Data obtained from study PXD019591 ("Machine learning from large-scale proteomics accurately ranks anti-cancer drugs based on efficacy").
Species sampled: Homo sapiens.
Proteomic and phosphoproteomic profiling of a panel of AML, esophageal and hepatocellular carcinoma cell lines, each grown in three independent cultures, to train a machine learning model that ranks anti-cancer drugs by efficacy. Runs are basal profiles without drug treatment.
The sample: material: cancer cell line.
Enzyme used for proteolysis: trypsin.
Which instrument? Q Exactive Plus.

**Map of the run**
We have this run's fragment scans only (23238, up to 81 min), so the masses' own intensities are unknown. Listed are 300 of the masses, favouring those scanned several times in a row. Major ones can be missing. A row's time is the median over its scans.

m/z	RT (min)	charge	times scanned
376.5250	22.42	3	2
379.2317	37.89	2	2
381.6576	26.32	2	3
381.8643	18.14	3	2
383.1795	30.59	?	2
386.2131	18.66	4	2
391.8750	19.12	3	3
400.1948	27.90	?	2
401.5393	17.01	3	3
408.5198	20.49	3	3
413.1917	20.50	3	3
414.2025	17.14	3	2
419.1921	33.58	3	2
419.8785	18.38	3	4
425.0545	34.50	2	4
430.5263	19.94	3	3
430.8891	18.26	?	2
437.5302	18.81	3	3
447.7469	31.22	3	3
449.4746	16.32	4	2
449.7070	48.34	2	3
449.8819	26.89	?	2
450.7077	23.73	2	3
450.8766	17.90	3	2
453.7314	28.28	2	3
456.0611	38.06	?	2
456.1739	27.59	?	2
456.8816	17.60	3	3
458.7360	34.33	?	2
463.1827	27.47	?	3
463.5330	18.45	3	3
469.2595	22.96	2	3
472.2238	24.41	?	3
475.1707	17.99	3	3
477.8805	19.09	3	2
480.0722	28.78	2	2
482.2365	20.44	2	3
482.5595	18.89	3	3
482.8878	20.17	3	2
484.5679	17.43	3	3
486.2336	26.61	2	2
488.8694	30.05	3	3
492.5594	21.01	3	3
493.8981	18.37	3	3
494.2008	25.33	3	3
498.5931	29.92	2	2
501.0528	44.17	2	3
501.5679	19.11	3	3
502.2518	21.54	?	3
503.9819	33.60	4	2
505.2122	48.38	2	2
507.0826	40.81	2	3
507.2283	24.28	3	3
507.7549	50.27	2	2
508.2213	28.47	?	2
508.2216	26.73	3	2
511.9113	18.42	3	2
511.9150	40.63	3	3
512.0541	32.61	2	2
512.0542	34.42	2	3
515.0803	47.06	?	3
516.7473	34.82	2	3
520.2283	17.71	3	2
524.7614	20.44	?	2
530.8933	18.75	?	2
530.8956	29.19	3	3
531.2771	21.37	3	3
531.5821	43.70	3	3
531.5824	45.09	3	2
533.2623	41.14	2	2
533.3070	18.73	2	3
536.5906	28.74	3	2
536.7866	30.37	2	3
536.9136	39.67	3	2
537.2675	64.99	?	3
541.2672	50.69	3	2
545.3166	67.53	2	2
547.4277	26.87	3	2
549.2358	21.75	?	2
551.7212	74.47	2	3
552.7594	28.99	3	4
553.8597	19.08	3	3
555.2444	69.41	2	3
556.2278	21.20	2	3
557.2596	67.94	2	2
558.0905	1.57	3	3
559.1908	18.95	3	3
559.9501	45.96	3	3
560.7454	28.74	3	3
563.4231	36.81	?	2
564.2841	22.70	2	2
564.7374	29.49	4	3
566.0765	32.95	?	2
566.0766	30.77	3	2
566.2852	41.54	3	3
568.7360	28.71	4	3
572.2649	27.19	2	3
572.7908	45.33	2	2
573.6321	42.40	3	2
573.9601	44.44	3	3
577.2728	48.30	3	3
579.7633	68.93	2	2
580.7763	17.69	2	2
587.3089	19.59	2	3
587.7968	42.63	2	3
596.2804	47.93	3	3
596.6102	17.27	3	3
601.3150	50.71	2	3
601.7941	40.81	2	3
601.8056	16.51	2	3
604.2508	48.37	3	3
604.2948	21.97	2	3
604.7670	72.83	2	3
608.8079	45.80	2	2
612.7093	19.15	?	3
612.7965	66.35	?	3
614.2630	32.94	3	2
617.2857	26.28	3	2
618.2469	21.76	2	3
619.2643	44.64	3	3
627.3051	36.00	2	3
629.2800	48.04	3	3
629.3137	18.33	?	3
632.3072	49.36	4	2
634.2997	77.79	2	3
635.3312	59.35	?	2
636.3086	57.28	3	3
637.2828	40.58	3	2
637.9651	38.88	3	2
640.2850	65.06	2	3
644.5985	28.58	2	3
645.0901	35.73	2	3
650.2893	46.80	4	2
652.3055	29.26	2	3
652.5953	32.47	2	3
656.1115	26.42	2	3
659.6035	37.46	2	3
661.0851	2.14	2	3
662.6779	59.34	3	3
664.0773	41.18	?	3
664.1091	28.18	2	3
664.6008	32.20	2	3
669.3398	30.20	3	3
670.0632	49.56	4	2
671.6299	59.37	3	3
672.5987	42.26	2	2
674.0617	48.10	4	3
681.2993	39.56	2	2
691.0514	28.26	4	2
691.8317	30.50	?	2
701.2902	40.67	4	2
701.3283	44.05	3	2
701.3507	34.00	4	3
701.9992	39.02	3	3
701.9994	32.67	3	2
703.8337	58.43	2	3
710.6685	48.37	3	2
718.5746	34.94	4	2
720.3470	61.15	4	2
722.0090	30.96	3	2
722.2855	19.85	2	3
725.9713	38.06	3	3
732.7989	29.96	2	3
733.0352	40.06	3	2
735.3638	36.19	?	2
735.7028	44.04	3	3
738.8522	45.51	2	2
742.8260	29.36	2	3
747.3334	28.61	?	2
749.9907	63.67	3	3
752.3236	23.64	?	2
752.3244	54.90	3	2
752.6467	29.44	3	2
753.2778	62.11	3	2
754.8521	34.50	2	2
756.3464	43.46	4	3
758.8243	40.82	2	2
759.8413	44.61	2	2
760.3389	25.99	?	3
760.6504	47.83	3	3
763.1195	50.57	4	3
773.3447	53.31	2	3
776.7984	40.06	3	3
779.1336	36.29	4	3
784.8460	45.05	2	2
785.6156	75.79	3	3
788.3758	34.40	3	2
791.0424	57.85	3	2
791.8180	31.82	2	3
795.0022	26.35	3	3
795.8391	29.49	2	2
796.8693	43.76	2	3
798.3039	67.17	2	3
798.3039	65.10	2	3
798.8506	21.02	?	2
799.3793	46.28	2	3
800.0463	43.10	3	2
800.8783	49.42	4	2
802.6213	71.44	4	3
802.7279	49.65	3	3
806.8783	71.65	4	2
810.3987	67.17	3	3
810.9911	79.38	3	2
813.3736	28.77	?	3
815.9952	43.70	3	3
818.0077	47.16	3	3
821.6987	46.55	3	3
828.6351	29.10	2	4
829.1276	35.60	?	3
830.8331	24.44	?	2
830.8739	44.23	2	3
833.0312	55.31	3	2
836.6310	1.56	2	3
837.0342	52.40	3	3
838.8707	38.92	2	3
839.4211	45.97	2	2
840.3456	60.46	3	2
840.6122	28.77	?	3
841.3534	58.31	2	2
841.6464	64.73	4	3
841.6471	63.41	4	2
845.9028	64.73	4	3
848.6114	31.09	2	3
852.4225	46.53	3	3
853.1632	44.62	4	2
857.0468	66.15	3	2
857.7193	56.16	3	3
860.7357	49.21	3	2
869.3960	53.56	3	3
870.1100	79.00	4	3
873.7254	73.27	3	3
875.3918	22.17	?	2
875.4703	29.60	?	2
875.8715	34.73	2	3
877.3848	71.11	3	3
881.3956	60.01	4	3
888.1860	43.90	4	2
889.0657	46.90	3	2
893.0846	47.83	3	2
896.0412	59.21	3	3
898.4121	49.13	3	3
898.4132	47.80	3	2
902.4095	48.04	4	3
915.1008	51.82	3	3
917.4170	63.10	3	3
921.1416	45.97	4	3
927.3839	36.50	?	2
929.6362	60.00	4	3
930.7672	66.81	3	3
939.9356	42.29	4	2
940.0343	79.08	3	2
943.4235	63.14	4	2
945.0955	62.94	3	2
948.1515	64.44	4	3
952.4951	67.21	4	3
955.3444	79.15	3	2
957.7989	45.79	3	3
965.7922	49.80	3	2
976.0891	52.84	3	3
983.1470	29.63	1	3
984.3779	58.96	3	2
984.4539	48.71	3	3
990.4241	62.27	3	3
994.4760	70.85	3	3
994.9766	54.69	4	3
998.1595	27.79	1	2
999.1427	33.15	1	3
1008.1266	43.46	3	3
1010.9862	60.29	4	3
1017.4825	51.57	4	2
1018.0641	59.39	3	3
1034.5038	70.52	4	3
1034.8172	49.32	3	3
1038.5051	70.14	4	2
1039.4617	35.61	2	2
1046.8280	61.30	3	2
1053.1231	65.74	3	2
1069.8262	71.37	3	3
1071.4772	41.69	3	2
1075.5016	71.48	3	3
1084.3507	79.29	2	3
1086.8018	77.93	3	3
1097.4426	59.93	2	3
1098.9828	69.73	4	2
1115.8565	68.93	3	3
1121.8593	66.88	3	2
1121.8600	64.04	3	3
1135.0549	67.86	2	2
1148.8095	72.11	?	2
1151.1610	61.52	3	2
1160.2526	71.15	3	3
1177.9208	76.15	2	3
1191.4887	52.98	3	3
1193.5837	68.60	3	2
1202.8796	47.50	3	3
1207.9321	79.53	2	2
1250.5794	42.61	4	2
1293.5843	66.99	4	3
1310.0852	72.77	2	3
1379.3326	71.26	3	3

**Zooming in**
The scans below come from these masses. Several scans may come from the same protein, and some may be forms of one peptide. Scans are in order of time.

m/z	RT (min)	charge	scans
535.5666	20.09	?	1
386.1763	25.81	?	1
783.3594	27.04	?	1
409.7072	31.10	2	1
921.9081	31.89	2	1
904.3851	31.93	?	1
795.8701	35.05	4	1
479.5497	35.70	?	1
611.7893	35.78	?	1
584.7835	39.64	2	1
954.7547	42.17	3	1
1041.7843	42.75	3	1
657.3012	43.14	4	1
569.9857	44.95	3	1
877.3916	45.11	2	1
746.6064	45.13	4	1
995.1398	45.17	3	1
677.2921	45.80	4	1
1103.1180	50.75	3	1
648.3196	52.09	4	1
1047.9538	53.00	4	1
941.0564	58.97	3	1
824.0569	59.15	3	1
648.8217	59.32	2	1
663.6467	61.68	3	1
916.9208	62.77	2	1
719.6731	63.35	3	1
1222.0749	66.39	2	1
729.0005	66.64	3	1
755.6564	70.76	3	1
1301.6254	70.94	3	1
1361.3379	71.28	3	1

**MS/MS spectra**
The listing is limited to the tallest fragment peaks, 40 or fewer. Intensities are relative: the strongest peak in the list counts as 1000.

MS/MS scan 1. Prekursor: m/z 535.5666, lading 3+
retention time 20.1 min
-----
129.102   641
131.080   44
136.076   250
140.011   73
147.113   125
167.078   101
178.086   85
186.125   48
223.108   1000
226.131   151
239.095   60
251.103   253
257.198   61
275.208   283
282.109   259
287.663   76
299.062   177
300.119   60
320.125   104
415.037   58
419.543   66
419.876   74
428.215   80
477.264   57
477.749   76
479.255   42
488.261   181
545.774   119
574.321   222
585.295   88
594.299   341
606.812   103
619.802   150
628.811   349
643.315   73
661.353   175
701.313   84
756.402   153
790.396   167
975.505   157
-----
Top hit: SYS[Phospho]PDGKESPSDKK
Estimated probability: 0.99
Fragment ions: {"129.102": "y1-H2O", "136.076": "immonium Y", "147.113": "y1", "186.125": "internal GK", "223.108": "a2", "251.103": "b2", "257.198": "y2-H2O", "275.208": "y2", "282.109": "internal PSD-H2O", "287.663": "y5++", "300.119": "internal PSD", "320.125": "b3-H3PO4", "428.215": "internal PSDK", "477.264": "y4", "479.255": "y9-H2O++", "488.261": "y9++", "545.774": "y10++", "574.321": "y5", "585.295": "y11-H2O++", "594.299": "y11++", "628.811": "y12-H3PO4++", "661.353": "y6", "790.396": "y7", "975.505": "y9"}

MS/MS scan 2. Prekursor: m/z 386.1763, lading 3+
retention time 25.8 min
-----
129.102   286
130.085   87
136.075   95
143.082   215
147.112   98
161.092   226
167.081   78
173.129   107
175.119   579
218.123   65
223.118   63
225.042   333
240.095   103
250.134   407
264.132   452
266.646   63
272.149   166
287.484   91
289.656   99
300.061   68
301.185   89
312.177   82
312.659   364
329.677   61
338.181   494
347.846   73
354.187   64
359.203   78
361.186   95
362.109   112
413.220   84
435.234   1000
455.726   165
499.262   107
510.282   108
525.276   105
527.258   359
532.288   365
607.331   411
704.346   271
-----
Top hit: S[Phospho]ATREPPYR
Estimated probability: 0.85
Close rivals: SAT[Phospho]REPPYR, probability 0.15
Fragment ions (first sequence): {"136.075": "immonium Y", "175.119": "y1", "218.123": "y3++", "264.132": "b5-H3PO4++", "266.646": "y4++", "312.659": "b6-H3PO4++", "338.181": "y2", "361.186": "b7-H3PO4++", "435.234": "y3", "527.258": "b5-H3PO4", "532.288": "y4"}

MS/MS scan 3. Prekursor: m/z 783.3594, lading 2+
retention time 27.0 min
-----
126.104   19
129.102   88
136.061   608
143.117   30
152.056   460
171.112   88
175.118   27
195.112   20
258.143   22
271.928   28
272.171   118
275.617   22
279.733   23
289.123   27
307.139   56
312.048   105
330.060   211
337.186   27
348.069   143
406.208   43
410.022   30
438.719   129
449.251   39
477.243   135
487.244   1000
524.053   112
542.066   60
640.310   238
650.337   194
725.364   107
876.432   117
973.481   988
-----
Top hit: VASS[Phospho]PAPPEGPSHPR
Estimated probability: 0.90
Close rivals: VAS[Phospho]SPAPPEGPSHPR, probability 0.05
Fragment ions (first sequence): {"143.117": "a2", "171.112": "b2", "175.118": "y1", "195.112": "internal PP", "258.143": "b3", "272.171": "y2", "438.719": "y8++", "487.244": "y9++", "650.337": "y6", "876.432": "y8", "973.481": "y9"}

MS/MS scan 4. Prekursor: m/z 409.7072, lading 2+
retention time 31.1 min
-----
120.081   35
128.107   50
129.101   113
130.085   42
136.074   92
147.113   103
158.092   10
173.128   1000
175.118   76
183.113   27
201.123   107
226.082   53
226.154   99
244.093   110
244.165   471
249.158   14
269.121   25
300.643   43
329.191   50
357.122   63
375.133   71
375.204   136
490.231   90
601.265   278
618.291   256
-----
Top hit: SLQDMPK
Estimated probability: 0.98
Fragment ions: {"129.101": "y1-H2O", "130.085": "y1-NH3", "147.113": "y1", "173.128": "a2", "183.113": "b2-H2O", "201.123": "b2", "226.154": "y2-H2O", "244.093": "internal QD", "244.165": "y2", "300.643": "y5-H2O++", "375.133": "internal QDM", "375.204": "y3", "490.231": "y4", "601.265": "y5-NH3", "618.291": "y5"}

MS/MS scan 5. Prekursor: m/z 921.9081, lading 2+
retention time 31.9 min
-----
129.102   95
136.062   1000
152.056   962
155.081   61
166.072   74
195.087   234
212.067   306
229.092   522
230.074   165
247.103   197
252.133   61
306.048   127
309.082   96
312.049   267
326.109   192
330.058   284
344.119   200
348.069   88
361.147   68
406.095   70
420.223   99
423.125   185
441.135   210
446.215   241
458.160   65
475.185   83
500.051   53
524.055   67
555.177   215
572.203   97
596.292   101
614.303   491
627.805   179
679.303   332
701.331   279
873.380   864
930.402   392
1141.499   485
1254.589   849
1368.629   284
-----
Top hit: HGPPGPASGDGPNLNNNNN
Estimated probability: 0.99
Fragment ions: {"155.081": "internal GP", "195.087": "b2", "229.092": "y2-H2O", "230.074": "y2-NH3", "247.103": "y2", "252.133": "internal GPP", "344.119": "y3-NH3", "361.147": "y3", "420.223": "internal PPGPA", "446.215": "b5", "458.160": "y4-NH3", "475.185": "y4", "572.203": "y5-NH3", "596.292": "b7-H2O", "614.303": "b7", "627.805": "b14++", "701.331": "b8", "873.380": "b10", "930.402": "b11", "1141.499": "b13", "1254.589": "b14", "1368.629": "b15"}

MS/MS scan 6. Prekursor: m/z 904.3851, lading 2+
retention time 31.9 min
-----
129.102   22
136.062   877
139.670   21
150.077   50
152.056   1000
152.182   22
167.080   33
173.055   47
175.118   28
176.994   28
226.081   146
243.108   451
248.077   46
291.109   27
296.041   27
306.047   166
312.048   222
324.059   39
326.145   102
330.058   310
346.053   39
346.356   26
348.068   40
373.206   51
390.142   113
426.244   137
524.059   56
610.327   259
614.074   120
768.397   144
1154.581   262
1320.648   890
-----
Top hit: NQM[Oxidation]PS[Phospho]PTSTGTPSPGPR
Estimated probability: 0.90
Fragment ions: {"175.118": "y1", "226.081": "b2-NH3", "243.108": "b2", "326.145": "b3-CH4SO", "390.142": "b3", "426.244": "y4", "610.327": "y6", "768.397": "y8", "1154.581": "y12", "1320.648": "y14-H3PO4"}

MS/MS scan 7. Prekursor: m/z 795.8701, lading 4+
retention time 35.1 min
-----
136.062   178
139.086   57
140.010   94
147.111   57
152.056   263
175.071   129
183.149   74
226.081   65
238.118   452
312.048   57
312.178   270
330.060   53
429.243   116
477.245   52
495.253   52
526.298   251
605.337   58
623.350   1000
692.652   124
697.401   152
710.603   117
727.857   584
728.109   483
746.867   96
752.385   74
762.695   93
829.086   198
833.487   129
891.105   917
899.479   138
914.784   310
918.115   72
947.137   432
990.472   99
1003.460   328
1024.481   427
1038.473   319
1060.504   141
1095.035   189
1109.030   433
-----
Top hit: SSS[Phospho]PAGETEGDREPQARPGEGTAPLPPPGQK
Estimated probability: 0.75
Close rivals: SSSPAGET[Phospho]EGDREPQARPGEGTAPLPPPGQK, probability 0.10
Fragment ions (first sequence): {"147.111": "y1", "175.071": "b2", "312.178": "y6++", "429.243": "y4", "477.245": "internal PPPGQ", "526.298": "y5", "623.350": "y6", "710.603": "y28++++", "752.385": "y22+++", "829.086": "y24+++", "833.487": "y8", "891.105": "y26+++", "899.479": "y18++", "914.784": "y27+++", "947.137": "y28+++"}

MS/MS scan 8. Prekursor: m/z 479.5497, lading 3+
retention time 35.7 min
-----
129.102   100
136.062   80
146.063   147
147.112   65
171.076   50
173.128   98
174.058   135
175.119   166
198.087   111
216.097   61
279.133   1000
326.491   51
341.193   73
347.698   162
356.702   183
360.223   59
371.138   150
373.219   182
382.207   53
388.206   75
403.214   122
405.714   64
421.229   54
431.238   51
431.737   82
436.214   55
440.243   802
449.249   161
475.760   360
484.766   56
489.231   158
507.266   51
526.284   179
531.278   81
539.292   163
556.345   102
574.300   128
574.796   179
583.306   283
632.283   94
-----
Top hit: [Acetyl]-MNTAPSRPS[Phospho]PTR
Estimated probability: 0.95
Fragment ions: {"146.063": "a1", "174.058": "b1", "175.119": "y1", "198.087": "internal NT-H2O", "216.097": "internal NT", "341.193": "internal PSR", "371.138": "b3-H2O", "373.219": "y3", "440.243": "y8-H3PO4++", "475.760": "y9-H3PO4++", "489.231": "y8++", "526.284": "y10-H3PO4++", "539.292": "y5-H3PO4", "583.306": "y11-H3PO4++"}

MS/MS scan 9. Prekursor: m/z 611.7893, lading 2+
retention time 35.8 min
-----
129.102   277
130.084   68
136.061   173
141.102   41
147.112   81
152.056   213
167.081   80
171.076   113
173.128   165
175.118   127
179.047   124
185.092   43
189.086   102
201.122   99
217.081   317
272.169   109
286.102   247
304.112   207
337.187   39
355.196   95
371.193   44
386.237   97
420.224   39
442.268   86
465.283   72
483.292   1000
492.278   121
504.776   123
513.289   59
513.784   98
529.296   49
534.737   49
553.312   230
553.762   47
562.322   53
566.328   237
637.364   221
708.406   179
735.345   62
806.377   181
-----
Top hit: TDSLAAT[Phospho]PPAAK
Estimated probability: 0.99
Fragment ions: {"129.102": "y1-H2O", "130.084": "y1-NH3", "147.112": "y1", "189.086": "a2", "201.122": "y2-NH3", "217.081": "b2", "286.102": "b3-H2O", "304.112": "b3", "337.187": "internal PPAA", "386.237": "y4", "483.292": "y5", "566.328": "y6-H3PO4", "637.364": "y7-H3PO4", "708.406": "y8-H3PO4", "735.345": "y7", "806.377": "y8"}

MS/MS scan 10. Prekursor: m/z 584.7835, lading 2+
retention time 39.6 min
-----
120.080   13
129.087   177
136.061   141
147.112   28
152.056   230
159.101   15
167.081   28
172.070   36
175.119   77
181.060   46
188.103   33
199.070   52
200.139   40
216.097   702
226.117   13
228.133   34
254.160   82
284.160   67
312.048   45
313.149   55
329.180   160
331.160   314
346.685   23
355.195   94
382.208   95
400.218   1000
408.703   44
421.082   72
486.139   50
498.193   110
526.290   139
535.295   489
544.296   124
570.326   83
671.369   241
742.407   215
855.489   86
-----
Top hit: TNLATGIPSS[Phospho]K
Estimated probability: 0.50
Close rivals: TNLATGIPS[Phospho]SK, probability 0.45
Fragment ions (first sequence): {"147.112": "y1", "188.103": "a2", "199.070": "b2-NH3", "200.139": "internal NL-CO", "216.097": "b2", "228.133": "internal NL", "329.180": "b3", "355.195": "internal GIPS", "382.208": "b4-H2O", "400.218": "b4", "498.193": "y4", "570.326": "y6-H3PO4", "671.369": "b7", "742.407": "y8-H3PO4", "855.489": "y9-H3PO4"}

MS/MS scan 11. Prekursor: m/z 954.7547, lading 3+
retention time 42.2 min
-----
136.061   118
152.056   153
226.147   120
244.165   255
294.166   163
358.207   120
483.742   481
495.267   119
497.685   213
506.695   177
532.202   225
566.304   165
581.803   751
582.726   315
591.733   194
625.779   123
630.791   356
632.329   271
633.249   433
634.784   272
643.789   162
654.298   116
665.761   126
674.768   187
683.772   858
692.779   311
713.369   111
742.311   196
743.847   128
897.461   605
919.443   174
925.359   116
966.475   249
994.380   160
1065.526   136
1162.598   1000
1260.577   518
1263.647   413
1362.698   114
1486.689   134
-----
Top hit: RHS[Phospho]SETFSSTTTVTPVS[Phospho]PSFAHNPK
Estimated probability: 0.45
Close rivals: RHSS[Phospho]ETFSSTTTVTPVS[Phospho]PSFAHNPK, probability 0.35; RHSSET[Phospho]FSSTTTVTPVS[Phospho]PSFAHNPK, probability 0.10
Fragment ions (first sequence): {"244.165": "y2", "294.166": "b2", "358.207": "y3", "483.742": "y9-H3PO4++", "495.267": "y4", "497.685": "b8-H2O++", "506.695": "b8++", "566.304": "y5", "581.803": "y11-H3PO4++", "591.733": "b10-H2O++", "630.791": "y11++", "632.329": "y12-H3PO4++", "654.298": "internal PSFAHN", "692.779": "b12-H2O++", "713.369": "y6", "742.311": "b13-H2O++", "897.461": "y8", "925.359": "b7", "966.475": "y9-H3PO4", "994.380": "b8-H2O", "1162.598": "y11-H3PO4", "1260.577": "y11", "1263.647": "y12-H3PO4", "1362.698": "y13-H3PO4"}

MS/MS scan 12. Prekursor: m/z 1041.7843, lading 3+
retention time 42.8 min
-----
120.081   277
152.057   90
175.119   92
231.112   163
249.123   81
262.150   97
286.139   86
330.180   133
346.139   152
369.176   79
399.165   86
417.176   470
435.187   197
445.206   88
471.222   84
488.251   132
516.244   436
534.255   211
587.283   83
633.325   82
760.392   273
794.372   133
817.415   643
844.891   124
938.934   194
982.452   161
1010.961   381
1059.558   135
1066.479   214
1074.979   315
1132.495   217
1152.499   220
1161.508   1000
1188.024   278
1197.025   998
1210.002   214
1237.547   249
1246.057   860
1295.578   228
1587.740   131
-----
Top hit: ADFTVVAGDEGSSTTGGSS[Phospho]EENKGPSGSAVSR
Estimated probability: 0.50
Close rivals: ADFTVVAGDEGSSTTGGS[Phospho]SEENKGPSGSAVSR, probability 0.35
Fragment ions (first sequence): {"120.081": "immonium F", "175.119": "y1", "231.112": "internal FT-H2O", "249.123": "internal FT", "262.150": "y2", "417.176": "b4-H2O", "435.187": "b4", "516.244": "b5-H2O", "534.255": "b5", "633.325": "b6", "760.392": "y8", "794.372": "y17-H3PO4++", "817.415": "y9", "844.891": "y18-H3PO4++", "938.934": "y20-H3PO4++", "982.452": "y21-H3PO4++", "1010.961": "y22-H3PO4++", "1059.558": "y11", "1161.508": "y25-H3PO4++", "1197.025": "y26-H3PO4++", "1587.740": "y17-H3PO4"}

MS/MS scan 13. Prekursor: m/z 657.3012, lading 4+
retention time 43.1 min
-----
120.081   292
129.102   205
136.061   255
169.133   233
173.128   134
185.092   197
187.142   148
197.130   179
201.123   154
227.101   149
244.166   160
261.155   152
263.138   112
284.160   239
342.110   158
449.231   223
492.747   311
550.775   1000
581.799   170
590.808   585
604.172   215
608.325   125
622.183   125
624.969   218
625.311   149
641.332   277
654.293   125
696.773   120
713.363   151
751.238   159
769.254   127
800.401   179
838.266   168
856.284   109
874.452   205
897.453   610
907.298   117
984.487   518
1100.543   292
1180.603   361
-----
Top hit: HS[Phospho]SETFSSTTTVTPVSPSFAHNPK
Estimated probability: 0.65
Close rivals: HSS[Phospho]ETFSSTTTVTPVSPSFAHNPK, probability 0.20
Fragment ions (first sequence): {"120.081": "immonium F", "129.102": "y1-H2O", "169.133": "internal PV-CO", "173.128": "internal TV-CO", "185.092": "internal SP", "197.130": "internal PV", "201.123": "internal TV", "244.166": "y2", "284.160": "internal PVS", "449.231": "y8++", "492.747": "y9++", "581.799": "y11-H2O++", "590.808": "y11++", "604.172": "b5-H2O", "622.183": "b5", "641.332": "y12++", "654.293": "internal PSFAHN", "713.363": "y6", "751.238": "b6-H2O", "769.254": "b6", "800.401": "y7", "838.266": "b7-H2O", "856.284": "b7", "897.453": "y8", "984.487": "y9", "1180.603": "y11"}

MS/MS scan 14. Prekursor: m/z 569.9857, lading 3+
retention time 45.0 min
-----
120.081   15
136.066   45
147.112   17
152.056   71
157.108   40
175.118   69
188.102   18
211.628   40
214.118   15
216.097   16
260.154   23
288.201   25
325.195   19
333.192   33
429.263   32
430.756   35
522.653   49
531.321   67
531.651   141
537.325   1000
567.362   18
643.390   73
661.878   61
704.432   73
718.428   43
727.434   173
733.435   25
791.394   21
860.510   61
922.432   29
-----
Top hit: RPAPPLTPGRLPS[Phospho]IR
Estimated probability: 0.98
Fragment ions: {"157.108": "y1-H2O", "175.118": "y1", "211.628": "b4++", "260.154": "b5++", "288.201": "y2", "325.195": "b3", "537.325": "precursor-H3PO4+++", "567.362": "y5-H3PO4", "643.390": "y12-H3PO4++", "661.878": "b13-H3PO4++", "718.428": "b14-H3PO4++", "727.434": "y14-H3PO4++", "733.435": "b7"}

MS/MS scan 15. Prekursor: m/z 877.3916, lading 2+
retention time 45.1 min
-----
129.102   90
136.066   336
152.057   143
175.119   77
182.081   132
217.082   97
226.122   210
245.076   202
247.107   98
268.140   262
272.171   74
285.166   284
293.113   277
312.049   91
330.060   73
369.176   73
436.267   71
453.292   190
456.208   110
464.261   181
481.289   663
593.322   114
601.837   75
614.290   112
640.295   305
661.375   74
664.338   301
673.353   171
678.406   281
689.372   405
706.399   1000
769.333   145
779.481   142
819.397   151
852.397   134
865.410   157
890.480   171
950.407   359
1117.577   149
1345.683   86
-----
Top hit: QRPVPQPSS[Phospho]ASLDEY
Estimated probability: 0.55
Close rivals: QRPVPQPSSAS[Phospho]LDEY, probability 0.40
Fragment ions (first sequence): {"182.081": "y1", "217.082": "internal DE-CO", "245.076": "internal DE", "268.140": "b2-NH3", "285.166": "b2", "293.113": "y2-H2O", "453.292": "a4", "464.261": "b4-NH3", "481.289": "b4", "678.406": "a6", "689.372": "b6-NH3", "706.399": "b6", "890.480": "b8", "950.407": "y9-H3PO4", "1117.577": "b11-H3PO4", "1345.683": "b13-H3PO4"}

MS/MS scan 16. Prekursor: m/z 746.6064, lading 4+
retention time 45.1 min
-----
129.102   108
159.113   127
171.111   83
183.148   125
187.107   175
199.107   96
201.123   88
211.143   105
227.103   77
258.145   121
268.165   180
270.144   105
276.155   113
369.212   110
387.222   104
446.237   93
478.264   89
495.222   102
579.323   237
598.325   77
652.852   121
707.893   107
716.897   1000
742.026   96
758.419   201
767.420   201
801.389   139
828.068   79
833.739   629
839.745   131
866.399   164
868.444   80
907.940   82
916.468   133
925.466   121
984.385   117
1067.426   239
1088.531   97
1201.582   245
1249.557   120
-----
Top hit: VSVTPPEES[Phospho]QNSDTPPRPDRLPLDEK
Estimated probability: 0.75
Close rivals: VSVTPPEESQNS[Phospho]DTPPRPDRLPLDEK, probability 0.10
Fragment ions (first sequence): {"129.102": "y1-H2O", "159.113": "a2", "171.111": "internal TP-CO", "183.148": "internal LP-CO", "187.107": "b2", "199.107": "internal TP", "201.123": "internal VT", "211.143": "internal LP", "227.103": "internal PE", "258.145": "y2-H2O", "268.165": "b3-H2O", "276.155": "y2", "369.212": "b4-H2O", "387.222": "b4", "478.264": "y12+++", "579.323": "internal PDRLP", "707.893": "y12-H2O++", "716.897": "y12++", "758.419": "y13-H2O++", "767.420": "y13++", "866.399": "y22+++", "868.444": "y15++", "916.468": "y16-H2O++", "925.466": "y16++", "1088.531": "y19-H3PO4++", "1201.582": "y21-H3PO4++"}

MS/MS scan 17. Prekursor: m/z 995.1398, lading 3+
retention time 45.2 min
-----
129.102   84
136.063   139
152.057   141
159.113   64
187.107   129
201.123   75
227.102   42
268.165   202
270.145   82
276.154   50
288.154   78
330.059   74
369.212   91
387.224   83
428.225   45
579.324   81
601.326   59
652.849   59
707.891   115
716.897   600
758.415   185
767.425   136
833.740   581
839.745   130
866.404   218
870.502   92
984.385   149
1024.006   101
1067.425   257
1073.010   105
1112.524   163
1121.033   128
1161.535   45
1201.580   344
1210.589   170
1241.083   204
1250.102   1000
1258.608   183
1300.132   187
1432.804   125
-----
Top hit: VSVTPPEESQNSDT[Phospho]PPRPDRLPLDEK
Estimated probability: 0.40
Close rivals: VSVTPPEES[Phospho]QNSDTPPRPDRLPLDEK, probability 0.25; VSVTPPEESQNS[Phospho]DTPPRPDRLPLDEK, probability 0.20
Fragment ions (first sequence): {"129.102": "y1-H2O", "159.113": "a2", "187.107": "b2", "201.123": "internal VT", "227.102": "internal PE", "268.165": "b3-H2O", "270.145": "internal SVT-H2O", "276.154": "y2", "288.154": "internal SVT", "369.212": "b4-H2O", "387.224": "b4", "579.324": "internal PDRLP", "601.326": "y5", "707.891": "y12-H2O++", "716.897": "y12++", "758.415": "y13-H3PO4++", "870.502": "y7", "1024.006": "y18-H3PO4++", "1073.010": "y18++", "1201.580": "y21-H3PO4++", "1250.102": "y22-H3PO4++", "1432.804": "y12"}

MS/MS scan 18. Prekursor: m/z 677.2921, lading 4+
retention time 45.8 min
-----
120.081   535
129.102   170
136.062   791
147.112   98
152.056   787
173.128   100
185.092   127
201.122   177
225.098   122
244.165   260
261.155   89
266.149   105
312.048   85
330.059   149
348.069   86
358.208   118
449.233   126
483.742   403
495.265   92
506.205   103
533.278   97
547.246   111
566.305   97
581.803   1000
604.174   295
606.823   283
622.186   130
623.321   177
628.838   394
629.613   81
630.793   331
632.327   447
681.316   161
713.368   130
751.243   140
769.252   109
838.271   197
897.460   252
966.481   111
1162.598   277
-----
Top hit: HSS[Phospho]ETFSSTTTVTPVS[Phospho]PSFAHNPK
Estimated probability: 0.90
Close rivals: HS[Phospho]SETFSSTTTVTPVS[Phospho]PSFAHNPK, probability 0.05
Fragment ions (first sequence): {"120.081": "immonium F", "129.102": "y1-H2O", "147.112": "y1", "173.128": "internal TV-CO", "185.092": "internal PS", "201.122": "internal TV", "225.098": "b2", "244.165": "y2", "358.208": "y3", "449.233": "y8++", "483.742": "y9-H3PO4++", "495.265": "y4", "533.278": "y10-H3PO4++", "566.305": "y5", "581.803": "y11-H3PO4++", "604.174": "b5-H2O", "622.186": "b5", "630.793": "y11++", "632.327": "y12-H3PO4++", "681.316": "y12++", "713.368": "y6", "751.243": "b6-H2O", "769.252": "b6", "838.271": "b7-H2O", "897.460": "y8", "966.481": "y9-H3PO4", "1162.598": "y11-H3PO4"}

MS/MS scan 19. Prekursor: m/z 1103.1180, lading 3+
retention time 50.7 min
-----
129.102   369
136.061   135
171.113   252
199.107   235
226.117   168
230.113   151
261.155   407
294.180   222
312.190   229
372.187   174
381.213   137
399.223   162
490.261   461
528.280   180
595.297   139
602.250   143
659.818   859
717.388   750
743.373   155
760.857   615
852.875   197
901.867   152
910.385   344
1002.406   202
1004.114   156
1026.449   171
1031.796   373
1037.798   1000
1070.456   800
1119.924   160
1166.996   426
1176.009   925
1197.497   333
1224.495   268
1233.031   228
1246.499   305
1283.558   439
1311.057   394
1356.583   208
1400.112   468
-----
Top hit: TPLSFTNPLHS[Phospho]DDS[Phospho]DSDERNSDGAVTQNK
Estimated probability: 0.70
Close rivals: TPLSFTNPLHS[Phospho]DDSDS[Phospho]DERNSDGAVTQNK, probability 0.15
Fragment ions (first sequence): {"129.102": "y1-H2O", "171.113": "a2", "199.107": "b2", "230.113": "internal TQ", "261.155": "y2", "294.180": "b3-H2O", "312.190": "b3", "372.187": "y3-NH3", "381.213": "b4-H2O", "399.223": "b4", "490.261": "y4", "528.280": "b5-H2O", "595.297": "y11++", "659.818": "y12++", "717.388": "y7", "743.373": "b7-H2O", "852.875": "y16-H3PO4++", "901.867": "y16++", "910.385": "y17-H3PO4++", "1070.456": "precursor-H3PO4+++", "1119.924": "y20-H3PO4++"}

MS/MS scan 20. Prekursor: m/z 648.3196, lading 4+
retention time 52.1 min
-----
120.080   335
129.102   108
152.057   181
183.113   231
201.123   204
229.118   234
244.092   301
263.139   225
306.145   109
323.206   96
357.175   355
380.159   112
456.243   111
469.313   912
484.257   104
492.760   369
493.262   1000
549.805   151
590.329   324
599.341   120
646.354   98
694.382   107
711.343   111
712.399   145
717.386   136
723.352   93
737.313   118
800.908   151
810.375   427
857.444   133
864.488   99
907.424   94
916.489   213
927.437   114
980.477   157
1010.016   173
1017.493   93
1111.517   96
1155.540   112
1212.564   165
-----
Top hit: LDQVTGFLGEHGQLDGLSSS[Phospho]PPKK
Estimated probability: 0.70
Close rivals: LDQVTGFLGEHGQLDGLSS[Phospho]SPPKK, probability 0.15
Fragment ions (first sequence): {"120.080": "immonium F", "129.102": "y1-H2O", "201.123": "a2", "229.118": "b2", "306.145": "internal TGF", "323.206": "internal PPK", "357.175": "b3", "456.243": "b4", "469.313": "y4", "712.399": "y7-H3PO4", "723.352": "y6", "810.375": "y7", "857.444": "b8-NH3", "980.477": "y9", "1017.493": "y19++"}

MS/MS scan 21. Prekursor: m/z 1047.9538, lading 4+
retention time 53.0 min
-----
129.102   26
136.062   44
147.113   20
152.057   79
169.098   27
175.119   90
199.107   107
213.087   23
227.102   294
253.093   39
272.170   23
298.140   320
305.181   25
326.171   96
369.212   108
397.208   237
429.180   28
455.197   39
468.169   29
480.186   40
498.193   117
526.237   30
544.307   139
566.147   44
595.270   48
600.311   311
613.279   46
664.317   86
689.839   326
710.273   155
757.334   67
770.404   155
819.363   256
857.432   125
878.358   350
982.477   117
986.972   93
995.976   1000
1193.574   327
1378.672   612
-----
Top hit: HDSSAPDPAPDS[Phospho]ADEVMPEAVPEVASEPGLESASHPNVDR
Estimated probability: 0.55
Fragment ions: {"169.098": "internal AP", "175.119": "y1", "199.107": "internal PE-CO", "213.087": "internal PD", "227.102": "internal PE", "253.093": "b2", "298.140": "internal PEA", "326.171": "internal VPE", "397.208": "internal PEAV", "429.180": "internal MPEA", "480.186": "b5-H2O", "498.193": "b5", "566.147": "internal PDS[Phospho]AD", "600.311": "y5", "613.279": "internal PEVASE", "664.317": "y19+++", "689.839": "y13++", "710.273": "b7", "878.358": "b9", "982.477": "y9", "986.972": "y19-H2O++", "995.976": "y19++", "1378.672": "y13"}

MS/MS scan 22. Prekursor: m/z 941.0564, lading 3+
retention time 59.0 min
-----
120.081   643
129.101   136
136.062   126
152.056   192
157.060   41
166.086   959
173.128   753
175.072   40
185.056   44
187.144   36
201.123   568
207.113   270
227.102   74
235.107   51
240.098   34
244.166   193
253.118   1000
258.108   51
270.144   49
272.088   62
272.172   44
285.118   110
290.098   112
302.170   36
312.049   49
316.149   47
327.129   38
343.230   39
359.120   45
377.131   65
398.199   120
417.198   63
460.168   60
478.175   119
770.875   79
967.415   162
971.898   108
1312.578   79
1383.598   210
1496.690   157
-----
Top hit: SLTDPSQESHTEAISDAETS[Phospho]SSDISF
Estimated probability: 0.25
Close rivals: SLTDPSQESHTEAISDAETSS[Phospho]SDISF, probability 0.20; SLTDPSQESHTEAISDAETSSS[Phospho]DISF, probability 0.20; SLTDPSQESHTEAISDAET[Phospho]SSSDISF, probability 0.10
Fragment ions (first sequence): {"120.081": "immonium F", "157.060": "internal SS-H2O", "166.086": "y1", "173.128": "a2", "175.072": "internal SS", "201.123": "b2", "235.107": "y2-H2O", "240.098": "internal QE-H2O", "253.118": "y2", "258.108": "internal QE", "272.088": "internal SSD-H2O", "290.098": "internal SSD", "302.170": "b3", "316.149": "internal ISD", "417.198": "b4", "1383.598": "b13", "1496.690": "b14"}

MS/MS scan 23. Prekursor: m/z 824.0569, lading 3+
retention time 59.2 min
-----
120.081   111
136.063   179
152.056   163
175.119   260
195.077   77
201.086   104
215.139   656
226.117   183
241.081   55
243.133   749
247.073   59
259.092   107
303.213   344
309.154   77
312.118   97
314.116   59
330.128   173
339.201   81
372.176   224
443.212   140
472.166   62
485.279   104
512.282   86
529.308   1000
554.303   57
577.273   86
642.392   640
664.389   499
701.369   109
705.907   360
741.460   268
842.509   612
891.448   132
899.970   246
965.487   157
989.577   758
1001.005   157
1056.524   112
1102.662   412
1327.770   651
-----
Top hit: IEEAMDGSET[Phospho]PQLFTVLPEKR
Estimated probability: 0.95
Fragment ions: {"120.081": "immonium F", "175.119": "y1", "201.086": "internal EA", "215.139": "a2", "226.117": "internal PQ", "241.081": "internal EE-H2O", "243.133": "b2", "247.073": "internal MD", "259.092": "internal EE", "303.213": "y2", "312.118": "internal EEA-H2O", "330.128": "internal EEA", "339.201": "internal PQL", "372.176": "b3", "443.212": "b4", "512.282": "y4-NH3", "529.308": "y4", "642.392": "y5", "664.389": "y11++", "705.907": "y12-H3PO4++", "741.460": "y6", "842.509": "y7", "891.448": "y15++", "899.970": "y16-H3PO4++", "965.487": "y17-H3PO4++", "989.577": "y8", "1001.005": "y18-H3PO4++", "1102.662": "y9", "1327.770": "y11"}

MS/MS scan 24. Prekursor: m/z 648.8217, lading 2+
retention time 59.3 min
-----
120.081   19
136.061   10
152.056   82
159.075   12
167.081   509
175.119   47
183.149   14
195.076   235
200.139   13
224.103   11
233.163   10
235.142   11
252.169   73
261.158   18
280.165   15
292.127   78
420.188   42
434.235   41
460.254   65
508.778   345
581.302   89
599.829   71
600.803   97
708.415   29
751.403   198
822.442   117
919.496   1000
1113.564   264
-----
Top hit: LS[Phospho]PPAGLFTSAR
Estimated probability: 0.99
Fragment ions: {"120.081": "immonium F", "159.075": "internal SA", "175.119": "y1", "233.163": "internal LF-CO", "261.158": "internal LF", "280.165": "b3-H3PO4", "434.235": "y4", "460.254": "y9++", "508.778": "y10++", "581.302": "y5", "599.829": "precursor-H3PO4++", "751.403": "y7", "822.442": "y8", "919.496": "y9"}

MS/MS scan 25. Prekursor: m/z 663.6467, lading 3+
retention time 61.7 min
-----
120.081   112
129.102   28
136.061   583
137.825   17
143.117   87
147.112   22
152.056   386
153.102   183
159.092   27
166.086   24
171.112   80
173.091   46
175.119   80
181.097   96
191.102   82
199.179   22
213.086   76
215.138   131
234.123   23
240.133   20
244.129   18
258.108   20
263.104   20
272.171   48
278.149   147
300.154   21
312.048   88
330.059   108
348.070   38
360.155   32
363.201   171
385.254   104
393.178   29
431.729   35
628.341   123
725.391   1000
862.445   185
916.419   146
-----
Top hit: T[Phospho]PPDFFSAALHPGGEPLR
Estimated probability: 0.95
Fragment ions: {"120.081": "immonium F", "175.119": "y1", "181.097": "b2-H3PO4", "213.086": "internal PD", "263.104": "internal DF", "278.149": "b3-H3PO4", "360.155": "internal PDF", "363.201": "y7++", "385.254": "y3", "393.178": "b4-H3PO4", "431.729": "y8++", "628.341": "y6", "725.391": "y7", "862.445": "y8", "916.419": "b9-H3PO4"}

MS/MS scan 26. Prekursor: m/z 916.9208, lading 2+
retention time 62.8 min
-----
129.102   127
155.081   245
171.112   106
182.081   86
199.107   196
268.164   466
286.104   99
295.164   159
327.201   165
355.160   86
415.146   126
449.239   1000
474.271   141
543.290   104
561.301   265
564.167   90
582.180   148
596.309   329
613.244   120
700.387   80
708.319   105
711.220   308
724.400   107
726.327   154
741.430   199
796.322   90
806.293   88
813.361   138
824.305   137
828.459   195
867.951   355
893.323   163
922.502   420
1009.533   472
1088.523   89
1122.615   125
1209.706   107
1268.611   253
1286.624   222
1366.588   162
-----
Top hit: TPS[Phospho]SEEISPTKFPGLY
Estimated probability: 0.55
Close rivals: TPSS[Phospho]EEISPTKFPGLY, probability 0.35; T[Phospho]PSSEEISPTKFPGLY, probability 0.05
Fragment ions (first sequence): {"155.081": "internal PG", "171.112": "a2", "182.081": "y1", "199.107": "b2", "268.164": "internal PGL", "295.164": "y2", "327.201": "internal PTK", "355.160": "b4-H3PO4", "449.239": "y4", "474.271": "internal PTKF", "564.167": "b5-H2O", "582.180": "b5", "596.309": "y5", "613.244": "b6-H3PO4", "711.220": "b6", "724.400": "y6", "726.327": "b7-H3PO4", "806.293": "b7-H2O", "813.361": "b8-H3PO4", "824.305": "b7", "893.323": "b8-H2O", "922.502": "y8", "1009.533": "y9", "1122.615": "y10", "1286.624": "b12-H3PO4", "1366.588": "b12-H2O"}

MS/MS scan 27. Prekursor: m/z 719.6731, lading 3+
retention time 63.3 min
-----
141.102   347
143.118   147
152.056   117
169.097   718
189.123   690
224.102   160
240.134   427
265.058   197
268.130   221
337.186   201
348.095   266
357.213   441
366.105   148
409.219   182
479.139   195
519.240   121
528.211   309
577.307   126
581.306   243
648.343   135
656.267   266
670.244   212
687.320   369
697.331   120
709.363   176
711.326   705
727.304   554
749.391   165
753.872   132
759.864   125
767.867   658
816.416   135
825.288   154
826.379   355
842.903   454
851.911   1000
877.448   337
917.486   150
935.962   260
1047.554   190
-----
Top hit: S[Phospho]PTMEQAVQTASAHLPAPAAV
Estimated probability: 0.98
Fragment ions: {"141.102": "internal PA-CO", "169.097": "internal PA", "189.123": "y2", "240.134": "internal APA", "265.058": "b2", "268.130": "b3-H3PO4", "337.186": "internal PAPA", "348.095": "b3-H2O", "357.213": "y4", "366.105": "b3", "409.219": "internal SAHL", "479.139": "b4-H2O", "528.211": "b5-H3PO4", "656.267": "b6-H3PO4", "711.326": "b14-H3PO4++", "727.304": "b7-H3PO4", "767.867": "b15-H3PO4++", "825.288": "b7", "826.379": "b8-H3PO4", "851.911": "b17-H3PO4++", "935.962": "b19-H3PO4++"}

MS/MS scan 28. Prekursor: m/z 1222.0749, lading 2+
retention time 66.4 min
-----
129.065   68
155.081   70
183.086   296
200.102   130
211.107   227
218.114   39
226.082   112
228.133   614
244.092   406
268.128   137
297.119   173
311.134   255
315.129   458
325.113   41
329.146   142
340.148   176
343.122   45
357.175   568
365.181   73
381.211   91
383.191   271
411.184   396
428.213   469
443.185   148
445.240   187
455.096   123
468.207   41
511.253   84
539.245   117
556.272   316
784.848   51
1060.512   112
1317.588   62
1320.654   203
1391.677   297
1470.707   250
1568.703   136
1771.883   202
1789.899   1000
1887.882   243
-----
Top hit: LNEAQPSTIATSMRDS[Phospho]LIDSLT
Estimated probability: 0.35
Close rivals: LNEAQPSTIATSMRDSLIDS[Phospho]LT, probability 0.30; LNEAQPSTIATS[Phospho]MRDSLIDSLT, probability 0.20
Fragment ions (first sequence): {"200.102": "internal AQ", "211.107": "b2-NH3", "226.082": "internal NE-H2O", "228.133": "b2", "244.092": "internal NE", "297.119": "internal NEA-H2O", "311.134": "internal EAQ-H2O", "315.129": "internal NEA", "329.146": "internal EAQ", "340.148": "b3-NH3", "357.175": "b3", "411.184": "b4-NH3", "428.213": "b4", "443.185": "internal NEAQ", "539.245": "b5-NH3", "556.272": "b5", "1317.588": "y11", "1320.654": "y12-H3PO4", "1391.677": "y13-H3PO4", "1789.899": "y17-H3PO4", "1887.882": "y17"}

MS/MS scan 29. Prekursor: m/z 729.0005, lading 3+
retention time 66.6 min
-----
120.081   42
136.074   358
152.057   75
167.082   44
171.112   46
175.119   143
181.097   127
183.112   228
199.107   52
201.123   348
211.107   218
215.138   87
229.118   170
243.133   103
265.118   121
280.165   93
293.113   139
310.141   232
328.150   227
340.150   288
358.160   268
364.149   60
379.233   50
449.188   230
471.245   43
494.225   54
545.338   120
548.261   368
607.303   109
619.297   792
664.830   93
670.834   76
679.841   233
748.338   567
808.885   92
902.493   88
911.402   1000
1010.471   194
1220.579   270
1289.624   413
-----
Top hit: EVELPTEPS[Phospho]LVYEAVC[Carbamidomethyl]NR
Estimated probability: 0.90
Close rivals: EVELPT[Phospho]EPSLVYEAVC[Carbamidomethyl]NR, probability 0.10
Fragment ions (first sequence): {"136.074": "immonium Y", "171.112": "internal AV", "175.119": "y1", "181.097": "internal PT-H2O", "199.107": "internal PT", "201.123": "a2", "211.107": "b2-H2O", "215.138": "internal EL-CO", "229.118": "b2", "243.133": "internal EL", "265.118": "internal YE-CO", "293.113": "internal YE", "310.141": "internal PTE-H2O", "328.150": "internal PTE", "340.150": "b3-H2O", "358.160": "b3", "364.149": "internal YEA", "449.188": "y3", "471.245": "b4", "548.261": "y4", "619.297": "y5", "748.338": "y6", "808.885": "y14-H3PO4++", "911.402": "y7", "1010.471": "y8", "1289.624": "y11-H3PO4"}

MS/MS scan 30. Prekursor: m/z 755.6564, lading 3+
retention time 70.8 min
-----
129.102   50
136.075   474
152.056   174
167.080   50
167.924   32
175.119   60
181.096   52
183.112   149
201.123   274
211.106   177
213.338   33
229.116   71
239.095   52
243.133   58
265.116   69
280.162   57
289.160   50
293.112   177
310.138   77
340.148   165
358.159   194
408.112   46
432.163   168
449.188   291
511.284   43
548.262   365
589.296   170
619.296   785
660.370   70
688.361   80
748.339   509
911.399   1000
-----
Compared with scan 29, this peptide measures about 79.97 Da heavier. Shared peaks include that scan's b2, b3, y1, y3, y4, y5, y6 and y7.
Top hit: EVELPT[Phospho]EPS[Phospho]LVYEAVC[Carbamidomethyl]NR
Estimated probability: 0.99
Fragment ions: {"136.075": "immonium Y", "175.119": "y1", "201.123": "a2", "211.106": "b2-H2O", "229.116": "b2", "243.133": "internal EL", "265.116": "internal YE-CO", "289.160": "y2", "293.112": "internal YE", "340.148": "b3-H2O", "358.159": "b3", "408.112": "internal PT[Phospho]E", "432.163": "y3-NH3", "449.188": "y3", "548.262": "y4", "619.296": "y5", "748.339": "y6", "911.399": "y7"}

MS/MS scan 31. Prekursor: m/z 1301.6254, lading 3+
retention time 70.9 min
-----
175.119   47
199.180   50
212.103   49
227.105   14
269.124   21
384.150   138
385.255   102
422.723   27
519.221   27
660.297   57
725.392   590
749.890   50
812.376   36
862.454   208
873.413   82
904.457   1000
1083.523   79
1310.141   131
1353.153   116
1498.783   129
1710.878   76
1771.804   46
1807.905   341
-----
Top hit: LLPNGDYLNVSPS[Phospho]DAVTTGTPPDFFSAALHPGGEPLR
Estimated probability: 0.15
Close rivals: LLPNGDYLNVS[Phospho]PSDAVTTGTPPDFFSAALHPGGEPLR, probability 0.15; LLPNGDYLNVSPSDAVTTGT[Phospho]PPDFFSAALHPGGEPLR, probability 0.10; LLPNGDYLNVSPSDAVT[Phospho]TGTPPDFFSAALHPGGEPLR, probability 0.10
Fragment ions (first sequence): {"175.119": "y1", "199.180": "a2", "212.103": "internal PN", "269.124": "internal PNG", "384.150": "internal PNGD", "385.255": "y3", "422.723": "y8-H2O++", "660.297": "internal PNGDYL", "725.392": "y7", "749.890": "y14++", "862.454": "y8", "904.457": "y17++", "1310.141": "y26-H3PO4++", "1498.783": "y14", "1710.878": "y16", "1807.905": "y17"}

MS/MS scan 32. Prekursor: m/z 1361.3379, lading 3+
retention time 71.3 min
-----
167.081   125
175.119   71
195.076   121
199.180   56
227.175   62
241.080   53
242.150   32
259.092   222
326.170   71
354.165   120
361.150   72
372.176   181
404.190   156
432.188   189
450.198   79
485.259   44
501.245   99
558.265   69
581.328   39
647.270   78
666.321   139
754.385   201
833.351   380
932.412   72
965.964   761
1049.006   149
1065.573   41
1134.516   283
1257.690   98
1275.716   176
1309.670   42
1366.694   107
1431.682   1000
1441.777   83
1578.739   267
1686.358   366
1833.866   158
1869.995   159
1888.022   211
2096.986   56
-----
Top hit: EEILQPPEPHPVPPILTPS[Phospho]PPSAFPTVTTVWQDNDR
Estimated probability: 0.90
Fragment ions: {"175.119": "y1", "199.180": "internal IL-CO", "227.175": "internal IL", "241.080": "b2-H2O", "242.150": "internal LQ", "259.092": "b2", "354.165": "b3-H2O", "372.176": "b3", "404.190": "y3", "485.259": "b4", "558.265": "internal PPEPH", "647.270": "y5", "833.351": "y6", "932.412": "y7", "965.964": "y17++", "1049.006": "y19-H3PO4++", "1134.516": "y9", "1309.670": "y24-H3PO4++", "1366.694": "b12", "1431.682": "y12", "1578.739": "y13", "1686.358": "y31-H3PO4++", "1833.866": "y16", "1869.995": "b17-H2O", "1888.022": "b17", "2096.986": "y19-H3PO4"}

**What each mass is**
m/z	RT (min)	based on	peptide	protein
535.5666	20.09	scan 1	SYS[Phospho]PDGKESPSDKK	MATR3
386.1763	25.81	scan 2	S[Phospho]ATREPPYR (site uncertain)	MATR3
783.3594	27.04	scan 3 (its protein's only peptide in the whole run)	VASS[Phospho]PAPPEGPSHPR (site uncertain)	CIT (rests on one peptide)
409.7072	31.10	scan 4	SLQDMPK	CCAR2
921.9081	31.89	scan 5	HGPPGPASGDGPNLNNNNN	IRS2
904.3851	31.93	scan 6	NQM[Oxidation]PS[Phospho]PTSTGTPSPGPR	RIPK3
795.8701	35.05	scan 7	SSS[Phospho]PAGETEGDREPQARPGEGTAPLPPPGQK (site uncertain)	DIDO1
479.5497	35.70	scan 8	[Acetyl]-MNTAPSRPS[Phospho]PTR	NCOA5
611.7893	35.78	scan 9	TDSLAAT[Phospho]PPAAK	IRS2
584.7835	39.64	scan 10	TNLATGIPSS[Phospho]K (site uncertain)	TMEM230
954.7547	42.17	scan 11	RHS[Phospho]SETFSSTTTVTPVS[Phospho]PSFAHNPK (site uncertain)	IRS2
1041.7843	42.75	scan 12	ADFTVVAGDEGSSTTGGSS[Phospho]EENKGPSGSAVSR (site uncertain)	LIG3
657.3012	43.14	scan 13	HS[Phospho]SETFSSTTTVTPVSPSFAHNPK (site uncertain)	IRS2
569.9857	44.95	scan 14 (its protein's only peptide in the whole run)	RPAPPLTPGRLPS[Phospho]IR	POLR3D (rests on one peptide)
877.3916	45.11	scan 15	QRPVPQPSS[Phospho]ASLDEY (site uncertain)	IRS2
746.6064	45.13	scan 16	VSVTPPEES[Phospho]QNSDTPPRPDRLPLDEK (site uncertain)	PTPN12
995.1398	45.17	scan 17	VSVTPPEESQNSDT[Phospho]PPRPDRLPLDEK (site uncertain)	PTPN12
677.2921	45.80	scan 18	HSS[Phospho]ETFSSTTTVTPVS[Phospho]PSFAHNPK (site uncertain)	IRS2
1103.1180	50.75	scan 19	TPLSFTNPLHS[Phospho]DDS[Phospho]DSDERNSDGAVTQNK (site uncertain)	PTPN12
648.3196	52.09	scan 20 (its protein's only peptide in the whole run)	LDQVTGFLGEHGQLDGLSSS[Phospho]PPKK (site uncertain)	UBXN7 (rests on one peptide)
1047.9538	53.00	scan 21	HDSSAPDPAPDS[Phospho]ADEVMPEAVPEVASEPGLESASHPNVDR (uncertain)	DIDO1, if the peptide is right
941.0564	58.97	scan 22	SLTDPSQESHTEAISDAETS[Phospho]SSDISF (only a guess)	DNTTIP2, if the peptide is right
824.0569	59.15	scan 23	IEEAMDGSET[Phospho]PQLFTVLPEKR	SF3B2
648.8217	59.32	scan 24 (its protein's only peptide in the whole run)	LS[Phospho]PPAGLFTSAR	STAT5A (rests on one peptide)
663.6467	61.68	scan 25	T[Phospho]PPDFFSAALHPGGEPLR	IRS2
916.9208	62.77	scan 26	TPS[Phospho]SEEISPTKFPGLY (site uncertain)	RALBP1
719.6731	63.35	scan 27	S[Phospho]PTMEQAVQTASAHLPAPAAV	LSM14A
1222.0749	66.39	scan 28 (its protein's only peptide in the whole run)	LNEAQPSTIATSMRDS[Phospho]LIDSLT (site uncertain)	EIF6 (rests on one peptide)
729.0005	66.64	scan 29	EVELPTEPS[Phospho]LVYEAVC[Carbamidomethyl]NR (site uncertain)	RIPK3
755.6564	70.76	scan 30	EVELPT[Phospho]EPS[Phospho]LVYEAVC[Carbamidomethyl]NR	RIPK3
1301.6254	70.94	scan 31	LLPNGDYLNVSPS[Phospho]DAVTTGTPPDFFSAALHPGGEPLR (only a guess)	IRS2, if the peptide is right
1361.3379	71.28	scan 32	EEILQPPEPHPVPPILTPS[Phospho]PPSAFPTVTTVWQDNDR	PTPN12

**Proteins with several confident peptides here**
- Scans 1 and 2: 2 peptides of Matrin-3 (MATR3, P43243). These scans cover residues 164-172 and 596-609 of its 847 residues.
- Scans 5, 9, 11, 13, 15, 18 and 25: 6 peptides of Insulin receptor substrate 2 (IRS2, Q9Y4H2). These scans cover residues 7-25, 344-355, 584-598, 779-796 and 1146-1170 of its 1338 residues. Scan 31 may belong here too.
- Scans 6, 29 and 30: 2 peptides of Receptor-interacting serine/threonine-protein kinase 3 (RIPK3, Q9Y572). These scans cover residues 219-236 and 406-422 of its 518 residues.
- Scans 16, 17, 19 and 32: 3 peptides of Tyrosine-protein phosphatase non-receptor type 12 (PTPN12, Q05209). These scans cover residues 351-386, 506-531 and 593-621 of its 780 residues.